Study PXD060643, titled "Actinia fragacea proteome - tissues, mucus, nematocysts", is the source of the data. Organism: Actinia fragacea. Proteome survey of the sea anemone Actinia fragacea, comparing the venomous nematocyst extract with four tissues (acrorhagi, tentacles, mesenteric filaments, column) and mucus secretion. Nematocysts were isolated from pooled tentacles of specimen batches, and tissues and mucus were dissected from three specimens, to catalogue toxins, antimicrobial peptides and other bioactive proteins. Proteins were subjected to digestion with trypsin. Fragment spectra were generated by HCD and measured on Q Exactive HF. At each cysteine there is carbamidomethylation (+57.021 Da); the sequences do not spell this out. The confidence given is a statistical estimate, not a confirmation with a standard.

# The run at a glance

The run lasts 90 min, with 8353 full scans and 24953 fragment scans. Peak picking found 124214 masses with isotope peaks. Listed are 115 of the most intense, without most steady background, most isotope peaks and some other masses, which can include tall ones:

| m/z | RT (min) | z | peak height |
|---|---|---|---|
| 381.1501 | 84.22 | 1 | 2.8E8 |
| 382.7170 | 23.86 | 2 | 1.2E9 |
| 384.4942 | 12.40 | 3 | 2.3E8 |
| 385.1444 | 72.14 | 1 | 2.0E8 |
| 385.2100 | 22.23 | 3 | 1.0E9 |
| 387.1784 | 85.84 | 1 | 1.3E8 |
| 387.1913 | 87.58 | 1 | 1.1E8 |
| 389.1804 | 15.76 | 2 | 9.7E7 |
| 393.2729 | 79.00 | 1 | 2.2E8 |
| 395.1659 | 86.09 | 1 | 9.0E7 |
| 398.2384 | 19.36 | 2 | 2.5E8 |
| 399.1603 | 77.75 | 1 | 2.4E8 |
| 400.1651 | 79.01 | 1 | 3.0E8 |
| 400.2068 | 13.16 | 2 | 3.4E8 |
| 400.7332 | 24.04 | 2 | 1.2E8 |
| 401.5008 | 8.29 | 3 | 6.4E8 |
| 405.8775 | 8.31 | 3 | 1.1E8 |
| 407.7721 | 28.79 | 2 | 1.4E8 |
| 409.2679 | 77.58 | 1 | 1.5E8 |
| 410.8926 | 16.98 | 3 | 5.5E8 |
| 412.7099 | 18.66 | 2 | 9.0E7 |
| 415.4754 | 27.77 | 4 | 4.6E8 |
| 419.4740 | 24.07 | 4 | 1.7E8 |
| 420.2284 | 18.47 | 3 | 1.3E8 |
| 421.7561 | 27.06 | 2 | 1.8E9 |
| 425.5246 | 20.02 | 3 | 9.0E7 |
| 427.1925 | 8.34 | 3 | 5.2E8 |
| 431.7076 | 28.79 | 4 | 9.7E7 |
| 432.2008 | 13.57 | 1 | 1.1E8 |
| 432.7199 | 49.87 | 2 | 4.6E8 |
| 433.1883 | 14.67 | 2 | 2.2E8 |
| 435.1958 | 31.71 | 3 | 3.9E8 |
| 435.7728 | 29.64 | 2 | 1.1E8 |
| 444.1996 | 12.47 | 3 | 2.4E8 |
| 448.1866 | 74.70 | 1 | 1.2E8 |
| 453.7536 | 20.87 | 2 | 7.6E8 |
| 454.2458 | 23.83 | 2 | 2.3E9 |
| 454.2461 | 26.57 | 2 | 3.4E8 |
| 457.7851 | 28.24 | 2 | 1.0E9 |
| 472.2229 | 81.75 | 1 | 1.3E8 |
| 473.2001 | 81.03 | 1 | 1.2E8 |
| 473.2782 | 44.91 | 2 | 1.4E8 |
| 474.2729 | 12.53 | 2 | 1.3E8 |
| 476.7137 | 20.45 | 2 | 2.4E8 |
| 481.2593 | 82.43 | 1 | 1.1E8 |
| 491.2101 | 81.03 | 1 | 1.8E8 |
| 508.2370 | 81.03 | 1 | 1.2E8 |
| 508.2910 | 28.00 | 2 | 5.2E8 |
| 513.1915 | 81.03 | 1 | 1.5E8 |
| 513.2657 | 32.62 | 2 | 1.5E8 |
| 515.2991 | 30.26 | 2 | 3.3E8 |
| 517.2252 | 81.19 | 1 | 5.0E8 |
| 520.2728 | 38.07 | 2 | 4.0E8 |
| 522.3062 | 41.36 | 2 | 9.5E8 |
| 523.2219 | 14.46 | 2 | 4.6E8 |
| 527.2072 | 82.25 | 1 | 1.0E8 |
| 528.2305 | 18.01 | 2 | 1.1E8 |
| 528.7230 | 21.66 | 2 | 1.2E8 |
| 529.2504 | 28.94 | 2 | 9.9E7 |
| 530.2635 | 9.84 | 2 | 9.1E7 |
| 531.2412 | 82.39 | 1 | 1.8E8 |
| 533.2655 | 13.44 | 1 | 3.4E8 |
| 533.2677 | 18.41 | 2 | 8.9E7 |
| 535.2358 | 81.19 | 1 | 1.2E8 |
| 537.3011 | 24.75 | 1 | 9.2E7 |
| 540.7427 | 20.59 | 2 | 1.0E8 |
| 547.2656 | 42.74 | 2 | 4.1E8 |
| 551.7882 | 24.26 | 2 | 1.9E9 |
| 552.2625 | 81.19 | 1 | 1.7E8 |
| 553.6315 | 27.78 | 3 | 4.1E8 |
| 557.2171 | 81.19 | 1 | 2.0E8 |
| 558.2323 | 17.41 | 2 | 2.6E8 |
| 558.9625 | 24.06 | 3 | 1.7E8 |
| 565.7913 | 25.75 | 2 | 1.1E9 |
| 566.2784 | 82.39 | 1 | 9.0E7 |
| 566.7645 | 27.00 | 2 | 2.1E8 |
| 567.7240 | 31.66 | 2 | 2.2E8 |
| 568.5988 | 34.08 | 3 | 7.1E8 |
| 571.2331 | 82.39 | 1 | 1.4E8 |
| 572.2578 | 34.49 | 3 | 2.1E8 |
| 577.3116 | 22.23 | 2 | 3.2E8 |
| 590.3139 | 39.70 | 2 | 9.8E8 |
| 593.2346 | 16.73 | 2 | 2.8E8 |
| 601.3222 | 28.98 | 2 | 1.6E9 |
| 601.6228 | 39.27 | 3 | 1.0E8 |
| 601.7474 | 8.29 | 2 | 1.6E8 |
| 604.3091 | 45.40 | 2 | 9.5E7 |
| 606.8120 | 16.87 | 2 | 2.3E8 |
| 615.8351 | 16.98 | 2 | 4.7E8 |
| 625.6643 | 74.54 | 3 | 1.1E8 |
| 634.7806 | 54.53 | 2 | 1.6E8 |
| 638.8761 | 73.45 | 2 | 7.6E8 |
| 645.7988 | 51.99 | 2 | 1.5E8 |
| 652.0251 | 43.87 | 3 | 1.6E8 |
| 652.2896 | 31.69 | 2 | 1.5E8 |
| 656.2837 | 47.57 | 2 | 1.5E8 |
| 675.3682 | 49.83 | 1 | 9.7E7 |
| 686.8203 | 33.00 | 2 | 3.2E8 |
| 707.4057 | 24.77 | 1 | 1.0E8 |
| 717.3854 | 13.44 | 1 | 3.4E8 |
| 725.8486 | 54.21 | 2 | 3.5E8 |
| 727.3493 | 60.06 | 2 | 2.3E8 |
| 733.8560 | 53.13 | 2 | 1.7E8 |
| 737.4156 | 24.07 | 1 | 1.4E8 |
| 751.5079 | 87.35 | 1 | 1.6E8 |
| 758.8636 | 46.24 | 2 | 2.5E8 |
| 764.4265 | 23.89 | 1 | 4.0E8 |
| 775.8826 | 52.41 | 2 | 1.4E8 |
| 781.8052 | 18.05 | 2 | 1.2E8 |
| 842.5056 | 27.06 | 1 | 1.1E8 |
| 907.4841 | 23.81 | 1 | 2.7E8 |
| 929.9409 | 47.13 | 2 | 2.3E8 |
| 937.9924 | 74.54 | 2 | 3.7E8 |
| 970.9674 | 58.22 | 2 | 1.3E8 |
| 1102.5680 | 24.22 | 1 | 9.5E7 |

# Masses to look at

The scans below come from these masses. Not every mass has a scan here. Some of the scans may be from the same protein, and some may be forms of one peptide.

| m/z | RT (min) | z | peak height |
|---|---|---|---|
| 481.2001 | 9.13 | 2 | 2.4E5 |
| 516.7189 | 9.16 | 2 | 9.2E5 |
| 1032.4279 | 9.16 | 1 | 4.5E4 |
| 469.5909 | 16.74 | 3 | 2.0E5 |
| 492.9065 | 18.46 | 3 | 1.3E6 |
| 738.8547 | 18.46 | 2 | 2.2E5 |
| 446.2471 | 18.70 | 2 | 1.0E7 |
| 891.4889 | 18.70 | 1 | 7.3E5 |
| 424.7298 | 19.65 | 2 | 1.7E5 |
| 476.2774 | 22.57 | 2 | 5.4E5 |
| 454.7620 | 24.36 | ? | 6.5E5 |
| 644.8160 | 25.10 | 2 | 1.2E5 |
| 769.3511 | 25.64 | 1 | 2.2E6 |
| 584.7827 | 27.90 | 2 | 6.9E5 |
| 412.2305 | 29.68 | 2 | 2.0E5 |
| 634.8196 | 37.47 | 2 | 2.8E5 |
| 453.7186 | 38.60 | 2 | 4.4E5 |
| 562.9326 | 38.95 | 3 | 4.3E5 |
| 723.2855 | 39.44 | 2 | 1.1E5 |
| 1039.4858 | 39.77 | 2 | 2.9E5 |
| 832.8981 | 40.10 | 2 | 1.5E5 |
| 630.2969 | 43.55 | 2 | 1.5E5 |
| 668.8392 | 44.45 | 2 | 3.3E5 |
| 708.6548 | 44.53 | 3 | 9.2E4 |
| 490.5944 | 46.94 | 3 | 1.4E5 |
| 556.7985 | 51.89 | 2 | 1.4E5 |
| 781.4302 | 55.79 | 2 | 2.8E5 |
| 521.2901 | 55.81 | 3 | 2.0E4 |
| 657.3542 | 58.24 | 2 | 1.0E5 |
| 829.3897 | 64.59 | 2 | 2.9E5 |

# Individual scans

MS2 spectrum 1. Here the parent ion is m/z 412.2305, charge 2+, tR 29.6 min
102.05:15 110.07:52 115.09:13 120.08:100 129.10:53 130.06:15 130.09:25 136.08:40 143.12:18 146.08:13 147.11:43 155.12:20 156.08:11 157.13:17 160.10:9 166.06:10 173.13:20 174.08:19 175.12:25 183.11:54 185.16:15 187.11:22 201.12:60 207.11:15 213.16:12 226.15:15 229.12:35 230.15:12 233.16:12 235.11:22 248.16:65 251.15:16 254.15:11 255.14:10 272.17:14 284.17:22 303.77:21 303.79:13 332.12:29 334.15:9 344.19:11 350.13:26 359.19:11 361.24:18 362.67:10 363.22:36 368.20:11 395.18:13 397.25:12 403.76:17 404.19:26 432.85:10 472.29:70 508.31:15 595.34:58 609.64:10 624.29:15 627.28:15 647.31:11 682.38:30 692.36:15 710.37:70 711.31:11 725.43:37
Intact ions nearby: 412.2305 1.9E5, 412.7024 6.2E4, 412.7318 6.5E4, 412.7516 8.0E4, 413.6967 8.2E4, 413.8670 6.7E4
Fragment matches: y1 147.11, y2 248.16, y3 361.24, y4 508.31, y5 595.34, y6 710.37, b2 229.12, y1-H2O 129.10, y1-NH3 130.09, y2-H2O 230.15, y6-H2O 692.36, a2 201.12, int. DSF-H2O 332.12, int. DSF 350.13, imm(F) 120.08
Best hit: LDSFITK, confident, 99%

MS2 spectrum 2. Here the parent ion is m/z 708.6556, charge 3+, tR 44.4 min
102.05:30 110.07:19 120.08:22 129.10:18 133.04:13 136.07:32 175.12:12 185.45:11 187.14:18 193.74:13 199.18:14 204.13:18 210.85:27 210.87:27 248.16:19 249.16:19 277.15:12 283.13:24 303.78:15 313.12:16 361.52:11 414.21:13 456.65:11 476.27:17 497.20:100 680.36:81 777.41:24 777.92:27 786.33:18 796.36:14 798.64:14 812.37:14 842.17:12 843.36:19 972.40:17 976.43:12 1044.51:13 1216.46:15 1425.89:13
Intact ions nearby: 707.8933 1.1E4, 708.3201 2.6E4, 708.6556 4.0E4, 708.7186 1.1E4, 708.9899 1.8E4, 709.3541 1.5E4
Fragment matches: y2 248.16, y4 476.27, y6 680.36, b2 277.15, b3 414.21, b7 786.33, b8 843.36, b9 972.40, b11 1216.46, y1-H2O 129.10, a2 249.16, imm(E) 102.05, imm(H) 110.07, imm(F) 120.08, imm(Y) 136.07
Best hit: LYHEEGGGEEDNLGFDITK selected as M+1, confident, 99%

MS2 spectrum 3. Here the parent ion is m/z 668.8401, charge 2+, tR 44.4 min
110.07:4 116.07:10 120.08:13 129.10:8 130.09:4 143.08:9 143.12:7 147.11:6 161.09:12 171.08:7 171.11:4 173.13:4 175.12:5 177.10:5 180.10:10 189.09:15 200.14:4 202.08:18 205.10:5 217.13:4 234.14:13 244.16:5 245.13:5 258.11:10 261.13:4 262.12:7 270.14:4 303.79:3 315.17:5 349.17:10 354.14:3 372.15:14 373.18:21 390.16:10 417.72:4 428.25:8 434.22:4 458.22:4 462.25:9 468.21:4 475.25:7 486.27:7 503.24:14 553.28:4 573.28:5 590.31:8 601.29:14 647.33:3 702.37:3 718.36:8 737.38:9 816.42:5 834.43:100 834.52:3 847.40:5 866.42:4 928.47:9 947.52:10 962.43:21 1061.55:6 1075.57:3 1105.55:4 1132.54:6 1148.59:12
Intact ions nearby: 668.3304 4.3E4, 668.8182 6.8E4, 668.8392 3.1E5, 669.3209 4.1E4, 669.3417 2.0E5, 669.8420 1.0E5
Fragment matches: y1 147.11, y2 234.14, y3 349.17, y4 462.25, y5 590.31, y6 737.38, y7 834.43, y7²⁺ 417.72, y8 947.52, y9 1061.55, y10 1148.59, b2 189.09, b4 390.16, b5 503.24, y1-H2O 129.10, y1-NH3 130.09, y5-NH3 573.28, y7-H2O 816.42, b2-H2O 171.08, b3-H2O 258.11, b4-H2O 372.15, a2 161.09, a5 475.25, int. SN 202.08, int. PF-CO 217.13, int. PF 245.13, int. SNL 315.17, int. PFQ 373.18, int. LPFQ 486.27, int. PFQID 601.29, imm(F) 120.08
Best hit: STSNLPFQIDSK, confident, 99%

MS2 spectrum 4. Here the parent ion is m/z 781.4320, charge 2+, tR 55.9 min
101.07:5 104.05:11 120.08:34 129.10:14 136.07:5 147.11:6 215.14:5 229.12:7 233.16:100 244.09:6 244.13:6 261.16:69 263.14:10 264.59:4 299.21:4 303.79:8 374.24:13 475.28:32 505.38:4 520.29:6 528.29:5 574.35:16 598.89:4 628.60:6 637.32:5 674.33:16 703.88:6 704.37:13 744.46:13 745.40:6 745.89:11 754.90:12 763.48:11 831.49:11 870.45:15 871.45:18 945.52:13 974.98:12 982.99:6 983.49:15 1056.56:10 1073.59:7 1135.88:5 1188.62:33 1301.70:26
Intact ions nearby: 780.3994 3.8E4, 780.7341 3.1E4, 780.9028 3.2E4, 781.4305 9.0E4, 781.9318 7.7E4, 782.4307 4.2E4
Fragment matches: y1 147.11, y4 475.28, y5 574.35, y7 744.46, y8 831.49, y9 945.52, y10 1073.59, b2 261.16, b3 374.24, b11 1188.62, b12 1301.70, y1-H2O 129.10, y2-NH3 244.13, y10-NH3 1056.56, y10-H2O²⁺ 528.29, a2 233.16, int. TL 215.14, int. ID 229.12, int. DQ 244.09, imm(Q) 101.07, imm(F) 120.08
Best hit: FIIDQNSGIVTLNK, confident, 99%

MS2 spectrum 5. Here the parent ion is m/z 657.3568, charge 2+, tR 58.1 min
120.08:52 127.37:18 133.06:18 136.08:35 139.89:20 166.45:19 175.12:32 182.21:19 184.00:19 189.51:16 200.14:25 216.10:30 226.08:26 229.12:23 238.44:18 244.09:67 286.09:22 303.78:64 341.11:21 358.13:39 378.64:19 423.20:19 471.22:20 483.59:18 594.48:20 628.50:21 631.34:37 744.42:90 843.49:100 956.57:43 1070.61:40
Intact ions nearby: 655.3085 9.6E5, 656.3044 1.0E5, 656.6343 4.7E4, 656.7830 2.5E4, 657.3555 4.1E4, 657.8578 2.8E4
Fragment matches: y1 175.12, y5 631.34, y6 744.42, y7 843.49, y8 956.57, y9 1070.61, b2 244.09, b3 358.13, b4 471.22, b2-H2O 226.08, b3-NH3 341.11, a2 216.10, int. LD 229.12
Best hit: NENLVLDELVR, confident, 99%

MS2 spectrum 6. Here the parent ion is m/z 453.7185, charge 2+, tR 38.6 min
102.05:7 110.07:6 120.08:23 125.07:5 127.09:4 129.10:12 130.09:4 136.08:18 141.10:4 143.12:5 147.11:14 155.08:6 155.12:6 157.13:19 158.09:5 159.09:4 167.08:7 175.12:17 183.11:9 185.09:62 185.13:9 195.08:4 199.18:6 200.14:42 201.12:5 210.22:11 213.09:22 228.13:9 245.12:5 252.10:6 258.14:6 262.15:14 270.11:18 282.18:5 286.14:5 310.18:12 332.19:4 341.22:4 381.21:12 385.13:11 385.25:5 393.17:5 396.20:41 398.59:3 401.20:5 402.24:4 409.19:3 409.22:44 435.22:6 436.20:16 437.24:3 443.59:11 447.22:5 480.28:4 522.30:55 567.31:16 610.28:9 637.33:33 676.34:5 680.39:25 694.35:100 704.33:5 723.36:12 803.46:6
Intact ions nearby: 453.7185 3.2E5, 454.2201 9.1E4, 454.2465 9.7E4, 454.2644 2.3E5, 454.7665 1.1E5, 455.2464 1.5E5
Fragment matches: y1 175.12, y2 262.15, y3 409.22, y4 522.30, y5 637.33, y6 694.35, y7²⁺ 396.20, b2 213.09, b3 270.11, b4 385.13, y1-NH3 158.09, y2-NH3 245.12, y6-H2O 676.34, b2-H2O 195.08, b3-H2O 252.10, a2 185.09, int. PG-CO 127.09, int. PG 155.08, int. GDL 286.14, imm(F) 120.08
Best hit: DPGDLFSR, confident, 99%

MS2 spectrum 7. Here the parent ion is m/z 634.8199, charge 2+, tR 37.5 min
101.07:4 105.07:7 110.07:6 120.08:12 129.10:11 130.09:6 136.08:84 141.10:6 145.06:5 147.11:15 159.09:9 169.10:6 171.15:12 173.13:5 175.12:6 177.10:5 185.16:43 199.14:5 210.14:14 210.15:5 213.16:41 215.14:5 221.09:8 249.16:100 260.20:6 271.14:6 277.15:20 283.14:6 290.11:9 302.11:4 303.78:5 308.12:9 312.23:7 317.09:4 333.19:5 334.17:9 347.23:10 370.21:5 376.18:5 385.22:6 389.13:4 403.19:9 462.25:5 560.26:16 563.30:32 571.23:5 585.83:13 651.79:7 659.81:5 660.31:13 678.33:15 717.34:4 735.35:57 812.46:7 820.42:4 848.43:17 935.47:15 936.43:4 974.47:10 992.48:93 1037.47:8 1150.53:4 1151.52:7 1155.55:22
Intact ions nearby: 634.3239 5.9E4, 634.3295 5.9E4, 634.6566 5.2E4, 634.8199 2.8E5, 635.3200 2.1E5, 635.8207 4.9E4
Fragment matches: y1 147.11, y2 260.20, y3 347.23, y4 462.25, y5 563.30, y6 678.33, y7 735.35, y8 848.43, y9 935.47, y10 992.48, y11 1155.55, b2 277.15, b3 334.17, y1-H2O 129.10, y1-NH3 130.09, y6-H2O 660.31, y7-H2O 717.34, y10-H2O 974.47, b4-H2O 403.19, a2 249.16, int. GS 145.06, int. YG 221.09, int. YGS-H2O 290.11, int. YGS 308.12, int. GN[+0.9840]TD 389.13, imm(Y) 136.08
Best hit: IYGSLGN[+0.9840]TDSIK, confident, 99%

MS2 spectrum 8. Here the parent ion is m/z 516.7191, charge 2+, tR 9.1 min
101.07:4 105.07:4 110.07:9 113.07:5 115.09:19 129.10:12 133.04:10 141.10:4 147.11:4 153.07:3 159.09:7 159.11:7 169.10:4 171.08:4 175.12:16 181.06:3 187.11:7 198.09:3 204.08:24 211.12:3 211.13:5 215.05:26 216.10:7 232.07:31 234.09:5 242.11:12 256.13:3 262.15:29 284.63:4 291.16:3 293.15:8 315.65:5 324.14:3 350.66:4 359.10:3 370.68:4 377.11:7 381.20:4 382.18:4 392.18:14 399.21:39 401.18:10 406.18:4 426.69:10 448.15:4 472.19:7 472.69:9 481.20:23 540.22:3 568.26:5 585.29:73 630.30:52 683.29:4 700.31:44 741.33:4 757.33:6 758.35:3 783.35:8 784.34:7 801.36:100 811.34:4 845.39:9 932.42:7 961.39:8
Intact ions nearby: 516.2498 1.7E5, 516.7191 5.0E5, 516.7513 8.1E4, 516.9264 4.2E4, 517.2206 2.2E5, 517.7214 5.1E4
Fragment matches: y1 175.12, y2 262.15, y3 399.21, y4 585.29, y4²⁺ 293.15, y5 700.31, y5²⁺ 350.66, y6 801.36, y6²⁺ 401.18, y7 961.39, y7²⁺ 481.20, b2 232.07, b4 448.15, y3-H2O 381.20, y3-NH3 382.18, y4-NH3 568.26, y4-NH3²⁺ 284.63, y5-NH3 683.29, y6-H2O 783.35, y6-NH3 784.34, y6-H2O²⁺ 392.18, y7-H2O²⁺ 472.19, y7-NH3²⁺ 472.69, a2 204.08, int. WH 324.14, int. CTD-H2O 359.10, int. CTD 377.11, int. TDWH 540.22, imm(H) 110.07, imm(C(cam)) 133.04, imm(W) 159.09
Best hit: ACTDWHSR, confident, 99%

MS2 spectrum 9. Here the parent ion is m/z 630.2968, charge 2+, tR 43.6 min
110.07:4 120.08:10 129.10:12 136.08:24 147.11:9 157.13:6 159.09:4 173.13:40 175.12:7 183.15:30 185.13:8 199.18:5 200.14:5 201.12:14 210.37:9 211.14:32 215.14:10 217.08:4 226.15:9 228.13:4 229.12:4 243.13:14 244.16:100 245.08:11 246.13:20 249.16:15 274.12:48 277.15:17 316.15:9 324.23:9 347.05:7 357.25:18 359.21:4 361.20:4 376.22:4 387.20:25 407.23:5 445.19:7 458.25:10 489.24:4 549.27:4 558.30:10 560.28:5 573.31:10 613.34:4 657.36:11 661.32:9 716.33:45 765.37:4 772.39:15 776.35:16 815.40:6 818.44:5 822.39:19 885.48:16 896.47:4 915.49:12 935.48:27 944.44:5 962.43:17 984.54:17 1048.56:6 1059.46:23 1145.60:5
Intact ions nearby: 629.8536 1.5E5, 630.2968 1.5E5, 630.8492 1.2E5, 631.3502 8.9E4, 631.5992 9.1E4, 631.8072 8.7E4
Fragment matches: y1 175.12, y2 361.20, y5 716.33, y6 815.40, y7 944.44, y8 1059.46, b2 201.12, b3 316.15, b4 445.19, a2 173.13, imm(W) 159.09
Best hit: SIDEVPEEWR, confident, 99%
Looks chimeric with: IPIIGTEQYPK/2 at m/z 629.85, with y1 147.11, b2 211.14, y2 244.16, b3 324.23, y3 407.23, y6 765.37, y7 822.39, y8 935.48, y9 1048.56

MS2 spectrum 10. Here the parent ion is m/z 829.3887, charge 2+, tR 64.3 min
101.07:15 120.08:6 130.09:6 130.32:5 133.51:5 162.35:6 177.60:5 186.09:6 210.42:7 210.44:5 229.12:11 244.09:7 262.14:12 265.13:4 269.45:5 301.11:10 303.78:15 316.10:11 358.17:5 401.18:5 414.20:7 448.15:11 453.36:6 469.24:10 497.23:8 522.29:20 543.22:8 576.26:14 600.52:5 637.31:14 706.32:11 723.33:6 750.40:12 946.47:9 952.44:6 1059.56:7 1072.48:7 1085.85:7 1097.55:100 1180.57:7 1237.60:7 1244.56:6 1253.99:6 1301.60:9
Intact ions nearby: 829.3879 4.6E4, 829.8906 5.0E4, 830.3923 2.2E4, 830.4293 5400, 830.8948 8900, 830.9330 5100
Fragment matches: y2 262.14, y4 522.29, y5 637.31, y6 750.40, y9 1097.55, y11 1301.60, b2 229.12, b4 414.20, y1-NH3 130.09, y10-CH4SO 1180.57, y11-CH4SO 1237.60, y12-H2O²⁺ 706.32, b5-CH4SO 497.23, b5-H2O 543.22, b10-CH4SO 1072.48, int. QG 186.09, int. DQ 244.09, int. DQG 301.11, int. DQGM[+15.9949] 448.15, int. PSYLD 576.26, int. PSYLDF 723.33, imm(Q) 101.07, imm(F) 120.08
Best hit: IDQGM[+15.9949]PSYLDFLDK, confident, 99%

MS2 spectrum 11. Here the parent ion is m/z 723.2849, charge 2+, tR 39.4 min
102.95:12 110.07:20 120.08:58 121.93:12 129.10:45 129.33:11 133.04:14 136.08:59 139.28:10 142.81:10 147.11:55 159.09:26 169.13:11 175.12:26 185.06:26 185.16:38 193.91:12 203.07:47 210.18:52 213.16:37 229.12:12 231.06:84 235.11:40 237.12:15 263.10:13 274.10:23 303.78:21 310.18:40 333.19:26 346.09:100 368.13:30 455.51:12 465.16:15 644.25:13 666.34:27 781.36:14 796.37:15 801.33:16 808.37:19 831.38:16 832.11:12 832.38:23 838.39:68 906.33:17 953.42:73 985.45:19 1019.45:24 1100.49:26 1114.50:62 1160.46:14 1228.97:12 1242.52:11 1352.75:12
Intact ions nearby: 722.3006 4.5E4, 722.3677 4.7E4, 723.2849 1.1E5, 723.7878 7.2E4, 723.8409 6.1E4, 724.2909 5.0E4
Fragment matches: y1 147.11, y2 310.18, y6 781.36, y7 838.39, y8 953.42, y9 1100.49, b2 231.06, b3 346.09, y1-H2O 129.10, a2 203.07, int. DF-CO 235.11, int. DF 263.10, imm(F) 120.08, imm(Y) 136.08
Best hit: DDDFDGDENIYK, confident, 99%

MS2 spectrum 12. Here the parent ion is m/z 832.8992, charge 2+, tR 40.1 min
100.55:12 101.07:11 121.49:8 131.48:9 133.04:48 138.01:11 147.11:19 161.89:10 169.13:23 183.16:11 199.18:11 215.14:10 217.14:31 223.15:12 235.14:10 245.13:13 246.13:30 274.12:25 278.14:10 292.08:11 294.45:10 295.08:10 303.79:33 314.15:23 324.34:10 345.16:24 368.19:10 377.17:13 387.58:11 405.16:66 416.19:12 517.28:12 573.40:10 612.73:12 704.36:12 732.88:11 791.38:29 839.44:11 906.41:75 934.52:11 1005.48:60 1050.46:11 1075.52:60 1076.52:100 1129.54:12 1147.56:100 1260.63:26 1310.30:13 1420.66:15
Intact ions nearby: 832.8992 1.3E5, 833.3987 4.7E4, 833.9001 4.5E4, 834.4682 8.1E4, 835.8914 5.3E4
Fragment matches: y1 147.11, y6 704.36, y7 791.38, y8 906.41, y9 1005.48, y10 1076.52, y11 1147.56, y12 1260.63, y13 1420.66, b2 245.13, b3 405.16, y11-H2O 1129.54, a2 217.14, a3 377.17, int. CI-CO 246.13, int. CI 274.12, int. MC 292.08, int. CIA 345.16, int. CIAA 416.19, imm(Q) 101.07, imm(C(cam)) 133.04
Best hit: LMCIAAVDSNSQEVK, confident, 99%

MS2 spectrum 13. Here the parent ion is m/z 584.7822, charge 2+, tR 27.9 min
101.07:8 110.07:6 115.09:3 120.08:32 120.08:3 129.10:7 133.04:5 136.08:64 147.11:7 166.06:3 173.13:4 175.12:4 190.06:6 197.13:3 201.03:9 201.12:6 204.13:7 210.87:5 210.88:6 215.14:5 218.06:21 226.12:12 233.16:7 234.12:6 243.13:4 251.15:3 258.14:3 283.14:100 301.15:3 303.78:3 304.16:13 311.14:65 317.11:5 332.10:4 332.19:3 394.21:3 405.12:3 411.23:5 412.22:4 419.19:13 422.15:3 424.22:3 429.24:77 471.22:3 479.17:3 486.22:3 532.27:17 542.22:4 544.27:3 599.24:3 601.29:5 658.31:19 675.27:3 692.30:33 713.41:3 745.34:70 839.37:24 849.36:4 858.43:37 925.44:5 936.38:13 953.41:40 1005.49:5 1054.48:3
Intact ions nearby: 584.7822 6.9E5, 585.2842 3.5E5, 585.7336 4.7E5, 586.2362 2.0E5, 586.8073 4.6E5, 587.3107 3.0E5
Fragment matches: y1 147.11, y2 204.13, y3 332.19, y4 429.24, y5 544.27, y6 601.29, y6²⁺ 301.15, y7 658.31, y8 745.34, y9 858.43, y10 1005.49, b2 311.14, b3 424.22, y1-H2O 129.10, y4-H2O 411.23, y4-NH3 412.22, a2 283.14, int. IS-CO 173.13, int. IS 201.12, int. PQ 226.12, int. ISG 258.14, int. SGGD 317.11, imm(Q) 101.07, imm(F) 120.08, imm(Y) 136.08
Best hit: YFISGGDPQGK, confident, 99%

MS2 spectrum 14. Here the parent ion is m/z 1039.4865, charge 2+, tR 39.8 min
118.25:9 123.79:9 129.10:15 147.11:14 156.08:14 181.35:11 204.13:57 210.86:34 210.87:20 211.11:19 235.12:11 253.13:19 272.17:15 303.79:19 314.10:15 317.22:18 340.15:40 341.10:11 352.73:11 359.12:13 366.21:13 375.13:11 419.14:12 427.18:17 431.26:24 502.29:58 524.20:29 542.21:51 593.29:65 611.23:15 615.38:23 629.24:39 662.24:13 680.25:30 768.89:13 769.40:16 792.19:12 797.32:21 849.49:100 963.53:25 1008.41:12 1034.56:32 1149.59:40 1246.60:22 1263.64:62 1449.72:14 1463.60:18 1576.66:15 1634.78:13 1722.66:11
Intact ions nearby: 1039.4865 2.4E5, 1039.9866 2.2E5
Fragment matches: y1 147.11, y2 204.13, y3 317.22, y4 431.26, y5 502.29, y6 615.38, y8 849.49, y9 963.53, y10 1034.56, y11 1149.59, y12 1263.64, y14 1449.72, y15²⁺ 768.89, b2 211.11, b3 340.15, b4 427.18, b5 542.21, b6 629.24, b14 1463.60, b15 1576.66, y1-H2O 129.10, y12-NH3 1246.60, y16-NH3 1634.78, b5-H2O 524.20, b6-H2O 611.23, b8-H2O 797.32, int. PH 235.12, int. ESDS 419.14, y15²⁺ iso1 769.40
Best hit: [-17.0265]-QVESDSSVNDANPHIANIGK, confident, 99%

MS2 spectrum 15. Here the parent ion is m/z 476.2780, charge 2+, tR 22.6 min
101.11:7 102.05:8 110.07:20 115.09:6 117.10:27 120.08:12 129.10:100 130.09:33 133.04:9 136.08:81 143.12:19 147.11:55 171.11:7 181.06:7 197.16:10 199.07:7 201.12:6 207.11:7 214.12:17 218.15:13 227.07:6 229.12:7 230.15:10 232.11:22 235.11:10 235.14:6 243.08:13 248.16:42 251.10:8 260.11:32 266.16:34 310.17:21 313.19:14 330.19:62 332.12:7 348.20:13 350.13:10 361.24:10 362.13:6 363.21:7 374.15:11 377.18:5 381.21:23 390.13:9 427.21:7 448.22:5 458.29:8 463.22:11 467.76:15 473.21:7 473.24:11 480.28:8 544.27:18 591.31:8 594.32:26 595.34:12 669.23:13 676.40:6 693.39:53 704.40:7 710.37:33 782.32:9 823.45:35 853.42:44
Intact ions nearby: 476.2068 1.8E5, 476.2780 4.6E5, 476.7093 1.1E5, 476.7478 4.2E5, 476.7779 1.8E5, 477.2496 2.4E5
Against scan 1, this peptide measures about 128.10 Da heavier. Shared peaks include scan 1's y1, y2, y3, y5 and y6.
Fragment matches: y1 147.11, y2 248.16, y3 361.24, y5 595.34, y6 710.37, y7 823.45, b5 591.31, b6 704.40, y1-H2O 129.10, y1-NH3 130.09, y2-H2O 230.15, b4-NH3 427.21, a1 101.11, a6 676.40, precursor-NH3²⁺ 467.76, int. DSF-H2O 332.12, int. DSF 350.13, int. LDSF 463.22, imm(F) 120.08
Best hit: KLDSFITK, confident, 99%

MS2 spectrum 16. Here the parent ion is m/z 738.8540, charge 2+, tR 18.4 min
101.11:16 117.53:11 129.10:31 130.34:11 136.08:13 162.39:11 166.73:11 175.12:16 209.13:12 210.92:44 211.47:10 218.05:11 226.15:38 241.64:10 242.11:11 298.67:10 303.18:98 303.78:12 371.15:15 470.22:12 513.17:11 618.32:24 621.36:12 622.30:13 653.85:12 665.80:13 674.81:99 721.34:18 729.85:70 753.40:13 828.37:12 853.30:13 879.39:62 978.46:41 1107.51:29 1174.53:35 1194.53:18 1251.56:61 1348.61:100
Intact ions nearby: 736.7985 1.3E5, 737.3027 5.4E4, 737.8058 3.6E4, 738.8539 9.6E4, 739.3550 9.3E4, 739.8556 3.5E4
Fragment matches: y1 175.12, y3 303.18, y6 618.32, y8 879.39, y9 978.46, y10 1107.51, y11 1194.53, y12 1251.56, y13 1348.61, y13²⁺ 674.81, b2 226.15, b11 1174.53, y13-H2O²⁺ 665.80, b2-NH3 209.13, a1 101.11, precursor-H2O²⁺ 729.85, int. PGS 242.11, int. PGSE 371.15, int. PGSEV 470.22
Best hit: KPGSEVNM[+15.9949]TVDAGR, confident, 99%

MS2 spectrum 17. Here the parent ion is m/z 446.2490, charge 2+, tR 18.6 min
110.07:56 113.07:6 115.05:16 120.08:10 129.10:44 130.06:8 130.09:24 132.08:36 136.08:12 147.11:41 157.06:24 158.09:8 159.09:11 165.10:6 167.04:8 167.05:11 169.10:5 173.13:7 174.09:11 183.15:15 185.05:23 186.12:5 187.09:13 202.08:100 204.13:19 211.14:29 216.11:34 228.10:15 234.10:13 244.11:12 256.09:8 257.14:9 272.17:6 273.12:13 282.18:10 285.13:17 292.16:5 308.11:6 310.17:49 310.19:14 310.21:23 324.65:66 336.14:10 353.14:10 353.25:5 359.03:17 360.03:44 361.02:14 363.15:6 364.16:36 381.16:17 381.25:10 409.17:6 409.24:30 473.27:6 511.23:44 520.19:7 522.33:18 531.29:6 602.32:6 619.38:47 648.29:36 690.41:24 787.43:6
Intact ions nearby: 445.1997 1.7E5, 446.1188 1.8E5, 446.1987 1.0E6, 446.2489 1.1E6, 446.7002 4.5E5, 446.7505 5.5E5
Fragment matches: y1 147.11, y2 310.17, y3 409.24, y4 522.33, y5 619.38, y5²⁺ 310.19, y6 690.41, b2 202.08, b3 273.12, y1-H2O 129.10, y1-NH3 130.09, y2-H2O 292.16, y7-NH3 787.43, b2-NH3 185.05, b3-NH3 256.09, b4-NH3 353.14, a2 174.09, int. API 282.18, int. PIV 310.21, int. APIV 381.25, int. PIVY 473.27, imm(Y) 136.08
Best hit: SNAPIVYK, confident, 99%

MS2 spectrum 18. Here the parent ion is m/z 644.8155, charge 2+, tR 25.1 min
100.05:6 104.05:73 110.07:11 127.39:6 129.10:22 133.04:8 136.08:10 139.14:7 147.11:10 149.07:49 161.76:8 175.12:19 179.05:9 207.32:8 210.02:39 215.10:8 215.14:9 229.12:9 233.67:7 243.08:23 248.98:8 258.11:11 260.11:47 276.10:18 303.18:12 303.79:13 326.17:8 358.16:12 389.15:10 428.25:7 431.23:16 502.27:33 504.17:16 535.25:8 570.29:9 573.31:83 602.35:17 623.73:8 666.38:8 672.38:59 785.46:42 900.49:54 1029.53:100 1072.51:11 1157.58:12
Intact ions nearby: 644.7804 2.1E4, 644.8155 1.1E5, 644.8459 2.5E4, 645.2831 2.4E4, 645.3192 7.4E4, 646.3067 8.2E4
Fragment matches: y1 175.12, y2 303.18, y3 431.23, y4 502.27, y5 573.31, y6 672.38, y7 785.46, y8 900.49, y9 1029.53, y10 1157.58, b2 260.11, b3 389.15, b4 504.17, y10-H2O²⁺ 570.29, b2-NH3 243.08, int. DL 229.12, int. QE 258.11, int. EDL 358.16, imm(M) 104.05
Best hit: MQEDLVAAQQR, confident, 99%

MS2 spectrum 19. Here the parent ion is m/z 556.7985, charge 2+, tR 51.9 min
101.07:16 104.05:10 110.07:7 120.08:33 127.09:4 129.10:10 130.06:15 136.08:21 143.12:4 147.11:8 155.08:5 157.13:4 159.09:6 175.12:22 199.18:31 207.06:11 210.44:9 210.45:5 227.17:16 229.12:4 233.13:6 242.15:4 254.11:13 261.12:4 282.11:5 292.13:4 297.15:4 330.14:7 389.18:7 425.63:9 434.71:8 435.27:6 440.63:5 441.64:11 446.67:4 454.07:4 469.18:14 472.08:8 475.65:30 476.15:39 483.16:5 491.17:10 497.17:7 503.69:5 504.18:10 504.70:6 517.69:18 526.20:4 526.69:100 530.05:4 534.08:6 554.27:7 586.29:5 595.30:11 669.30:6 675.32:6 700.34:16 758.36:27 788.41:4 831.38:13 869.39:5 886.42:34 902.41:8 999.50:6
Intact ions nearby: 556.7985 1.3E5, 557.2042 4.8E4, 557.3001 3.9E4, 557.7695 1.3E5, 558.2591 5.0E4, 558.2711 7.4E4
Fragment matches: y1 175.12, y3 435.27, y4 595.30, y5 758.36, y6 886.42, y7 999.50, b2 227.17, y6-NH3 869.39, a2 199.18, imm(Q) 101.07, imm(F) 120.08, imm(Y) 136.08
Best hit: LLQYCFLR, confident, 99%

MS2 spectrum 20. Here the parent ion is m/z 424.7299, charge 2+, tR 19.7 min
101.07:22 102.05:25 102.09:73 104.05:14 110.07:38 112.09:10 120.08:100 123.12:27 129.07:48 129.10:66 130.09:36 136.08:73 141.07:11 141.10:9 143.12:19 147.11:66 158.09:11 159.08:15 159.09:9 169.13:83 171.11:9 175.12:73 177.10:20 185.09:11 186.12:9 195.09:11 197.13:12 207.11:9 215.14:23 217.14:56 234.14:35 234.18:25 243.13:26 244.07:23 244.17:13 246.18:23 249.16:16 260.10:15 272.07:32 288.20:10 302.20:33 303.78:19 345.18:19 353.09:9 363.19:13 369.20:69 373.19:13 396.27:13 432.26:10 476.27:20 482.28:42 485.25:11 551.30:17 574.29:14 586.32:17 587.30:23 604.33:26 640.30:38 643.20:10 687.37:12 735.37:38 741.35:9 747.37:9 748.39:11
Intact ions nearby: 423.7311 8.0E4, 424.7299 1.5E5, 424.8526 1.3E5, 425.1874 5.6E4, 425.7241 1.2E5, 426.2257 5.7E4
Fragment matches: y1 147.11, y2 234.14, y3 363.19, y4 476.27, y5 604.33, y6 735.37, b3 373.19, y1-H2O 129.10, y1-NH3 130.09, y3-H2O 345.18, y5-H2O 586.32, y5-NH3 587.30, a2 217.14, imm(Q) 101.07, imm(E) 102.05, imm(M) 104.05
Best hit: LMQIESK, fairly confident, 95%

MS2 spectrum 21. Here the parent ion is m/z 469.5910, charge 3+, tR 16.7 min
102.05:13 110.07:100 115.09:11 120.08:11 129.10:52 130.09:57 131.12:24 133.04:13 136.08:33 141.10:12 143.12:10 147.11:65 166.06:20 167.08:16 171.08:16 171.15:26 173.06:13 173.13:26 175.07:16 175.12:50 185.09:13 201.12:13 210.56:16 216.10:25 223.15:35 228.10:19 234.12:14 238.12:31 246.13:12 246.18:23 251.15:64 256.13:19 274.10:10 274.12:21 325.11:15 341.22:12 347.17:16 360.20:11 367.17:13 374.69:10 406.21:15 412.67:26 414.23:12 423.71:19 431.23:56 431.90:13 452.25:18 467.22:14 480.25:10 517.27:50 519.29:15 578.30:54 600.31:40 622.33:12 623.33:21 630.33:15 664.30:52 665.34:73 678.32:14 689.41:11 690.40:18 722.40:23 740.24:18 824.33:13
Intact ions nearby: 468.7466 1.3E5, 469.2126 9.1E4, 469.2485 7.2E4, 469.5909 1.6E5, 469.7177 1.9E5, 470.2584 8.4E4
Fragment matches: y1 147.11, y2 246.18, y6 690.40, y7²⁺ 414.23, y11³⁺ 431.90, b2 251.15, b7²⁺ 423.71, b8²⁺ 480.25, y1-H2O 129.10, y1-NH3 130.09, a2 223.15, int. HTVE 467.22, imm(E) 102.05, imm(H) 110.07
Best hit: LHTVEHELTTVK, confident, 99%

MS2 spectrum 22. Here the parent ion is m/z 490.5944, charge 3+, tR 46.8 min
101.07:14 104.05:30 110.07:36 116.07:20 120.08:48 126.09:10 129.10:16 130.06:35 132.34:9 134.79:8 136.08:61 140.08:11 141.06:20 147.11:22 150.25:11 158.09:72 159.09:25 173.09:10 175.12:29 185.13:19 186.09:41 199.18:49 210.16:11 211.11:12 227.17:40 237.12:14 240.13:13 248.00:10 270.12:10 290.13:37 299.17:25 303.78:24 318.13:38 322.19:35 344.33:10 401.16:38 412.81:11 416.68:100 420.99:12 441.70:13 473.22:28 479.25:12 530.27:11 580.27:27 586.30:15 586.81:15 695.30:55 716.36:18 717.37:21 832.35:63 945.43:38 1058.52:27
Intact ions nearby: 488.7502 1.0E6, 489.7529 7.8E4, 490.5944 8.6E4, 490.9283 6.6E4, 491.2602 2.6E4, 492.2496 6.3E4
Fragment matches: y1 175.12, y2 322.19, y4 580.27, y5 695.30, y6 832.35, y6²⁺ 416.68, y7 945.43, y7²⁺ 473.22, y8 1058.52, y9²⁺ 586.30, b2 186.09, b3 299.17, a2 158.09, int. AL 185.13, int. LI-CO 199.18, int. LI 227.17, imm(H) 110.07, imm(F) 120.08, y9²⁺ iso1 586.81
Best hit: NALILIHDEEFR, confident, 99%

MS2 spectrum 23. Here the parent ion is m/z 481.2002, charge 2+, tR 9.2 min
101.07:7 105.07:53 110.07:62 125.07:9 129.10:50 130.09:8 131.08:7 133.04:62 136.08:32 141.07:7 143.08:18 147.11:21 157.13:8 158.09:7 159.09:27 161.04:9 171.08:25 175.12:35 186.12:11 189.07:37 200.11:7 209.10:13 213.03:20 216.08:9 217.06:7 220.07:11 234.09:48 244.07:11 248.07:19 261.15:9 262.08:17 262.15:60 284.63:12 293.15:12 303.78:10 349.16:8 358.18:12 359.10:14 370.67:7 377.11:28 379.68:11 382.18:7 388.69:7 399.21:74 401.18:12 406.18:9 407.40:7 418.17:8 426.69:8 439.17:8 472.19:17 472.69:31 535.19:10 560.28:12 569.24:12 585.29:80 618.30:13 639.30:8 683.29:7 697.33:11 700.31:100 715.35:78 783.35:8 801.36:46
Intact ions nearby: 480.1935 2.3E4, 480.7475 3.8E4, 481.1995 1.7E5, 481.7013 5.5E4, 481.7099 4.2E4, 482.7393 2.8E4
Compared with scan 8, this peptide measures about 71.04 Da lighter. The two peak together, so the shorter may have broken off the longer in the ion source. Recurring here: scan 8's y1, y2, y3, y4, y4²⁺, y5, y6 and y6²⁺. Shifted by that mass: scan 8's b4 to 377.11 (b3 here).
Fragment matches: y1 175.12, y2 262.15, y3 399.21, y4 585.29, y4²⁺ 293.15, y5 700.31, y6 801.36, y6²⁺ 401.18, b2 262.08, b3 377.11, y1-NH3 158.09, y3-NH3 382.18, y4-NH3²⁺ 284.63, y5-NH3 683.29, y6-H2O 783.35, b2-H2O 244.07, b3-H2O 359.10, a1 133.04, a2 234.09, precursor-H2O²⁺ 472.19, precursor-NH3²⁺ 472.69, int. DWH 439.17, imm(H) 110.07, imm(W) 159.09
Best hit: CTDWHSR, confident, 99%

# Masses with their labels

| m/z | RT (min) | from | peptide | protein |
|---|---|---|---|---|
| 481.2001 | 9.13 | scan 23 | CTDWHSR | Uncharacterized protein LOC116306328 (A0A6P8IYH9) |
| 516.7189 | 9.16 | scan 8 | ACTDWHSR | Uncharacterized protein LOC116306328 (A0A6P8IYH9) |
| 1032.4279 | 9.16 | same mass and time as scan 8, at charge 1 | ACTDWHSR | Uncharacterized protein LOC116306328 (A0A6P8IYH9) |
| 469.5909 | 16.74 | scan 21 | LHTVEHELTTVK | Major antigen-like (A0A6P8ILJ0) |
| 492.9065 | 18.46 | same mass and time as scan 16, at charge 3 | KPGSEVNM[+15.9949]TVDAGR | Myotrophin-like (A0A6P8HS28) |
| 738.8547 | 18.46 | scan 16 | KPGSEVNM[+15.9949]TVDAGR | Myotrophin-like (A0A6P8HS28) |
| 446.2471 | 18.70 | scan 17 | SNAPIVYK | Lipoxygenase homology domain-containing protein 1-like (A0A6P8HEM2) |
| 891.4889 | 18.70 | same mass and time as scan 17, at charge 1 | SNAPIVYK | Lipoxygenase homology domain-containing protein 1-like (A0A6P8HEM2) |
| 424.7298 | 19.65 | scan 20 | LMQIESK | Major antigen-like (A0A6P8ILJ0) |
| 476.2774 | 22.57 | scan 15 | KLDSFITK | Protocadherin-like protein (A0A6P8IZC5) |
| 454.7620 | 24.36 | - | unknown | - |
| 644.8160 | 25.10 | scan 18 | MQEDLVAAQQR | Major antigen-like (A0A6P8ILJ0) |
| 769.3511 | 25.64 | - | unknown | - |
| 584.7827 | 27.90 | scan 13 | YFISGGDPQGK | Protocadherin-like protein (A0A6P8IZC5) |
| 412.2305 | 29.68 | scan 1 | LDSFITK | Protocadherin-like protein (A0A6P8IZC5) |
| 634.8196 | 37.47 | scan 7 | IYGSLGN[+0.9840]TDSIK | Lipoxygenase homology domain-containing protein 1-like (A0A6P8HEM2) |
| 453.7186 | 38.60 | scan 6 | DPGDLFSR | Protocadherin-like protein (A0A6P8IZC5) |
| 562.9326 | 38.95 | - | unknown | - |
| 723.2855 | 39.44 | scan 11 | DDDFDGDENIYK | Protocadherin-like protein (A0A6P8IZC5) |
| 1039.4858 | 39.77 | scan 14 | [-17.0265]-QVESDSSVNDANPHIANIGK | F-actin-capping protein subunit beta (A0A6P8IPY4) |
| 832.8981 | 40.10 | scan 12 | LMCIAAVDSNSQEVK | Protocadherin-like protein (A0A6P8IZC5) |
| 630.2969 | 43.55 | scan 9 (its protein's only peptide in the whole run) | SIDEVPEEWR | superoxide dismutase (A0A6P8HUF0) (rests on one peptide) |
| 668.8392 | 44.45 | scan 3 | STSNLPFQIDSK | Protocadherin-like protein (A0A6P8IZC5) |
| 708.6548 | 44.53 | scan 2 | LYHEEGGGEEDNLGFDITK selected as M+1 | Protocadherin-like protein (A0A6P8IZC5) |
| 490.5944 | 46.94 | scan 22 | NALILIHDEEFR | Uncharacterized protein LOC116295668 (A0A6P8HVQ5) |
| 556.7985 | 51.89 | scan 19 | LLQYCFLR | Protocadherin-like protein (A0A6P8IZC5) |
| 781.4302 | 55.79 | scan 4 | FIIDQNSGIVTLNK | Protocadherin-like protein (A0A6P8IZC5) |
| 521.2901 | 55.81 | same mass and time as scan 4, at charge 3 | FIIDQNSGIVTLNK | Protocadherin-like protein (A0A6P8IZC5) |
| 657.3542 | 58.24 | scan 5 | NENLVLDELVR | Dual serine/threonine and tyrosine protein kinase (A0A6P8J227) |
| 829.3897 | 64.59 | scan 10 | IDQGM[+15.9949]PSYLDFLDK | Protein CutA homolog (A0A6P8I2X6) |

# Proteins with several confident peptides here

- Scans 1, 2, 3, 4, 6, 11, 12, 13, 15 and 19: 10 peptides of Protocadherin-like protein (LOC116305383, A0A6P8IZC5, Actinia tenebrosa). These scans cover residues 410-423, 689-703, 837-844, 1135-1146, 2200-2207, 2318-2325, 2688-2698, 3322-3333 and 4214-4232 of its 4373 residues.
- Scans 7 and 17: 2 peptides of Lipoxygenase homology domain-containing protein 1-like (LOC116288379, A0A6P8HEM2, Actinia tenebrosa). These scans cover residues 53-64 and 116-123 of its 142 residues.
- Scans 8 and 23: 2 peptides of Uncharacterized protein LOC116306328 (LOC116306328, A0A6P8IYH9, Actinia tenebrosa). These scans cover residues 65-72 of its 103 residues.
- Scans 18, 20 and 21: 3 peptides of Major antigen-like (LOC116302482, A0A6P8ILJ0, Actinia tenebrosa). These scans cover residues 987-993, 2175-2185 and 2848-2859 of its 3603 residues.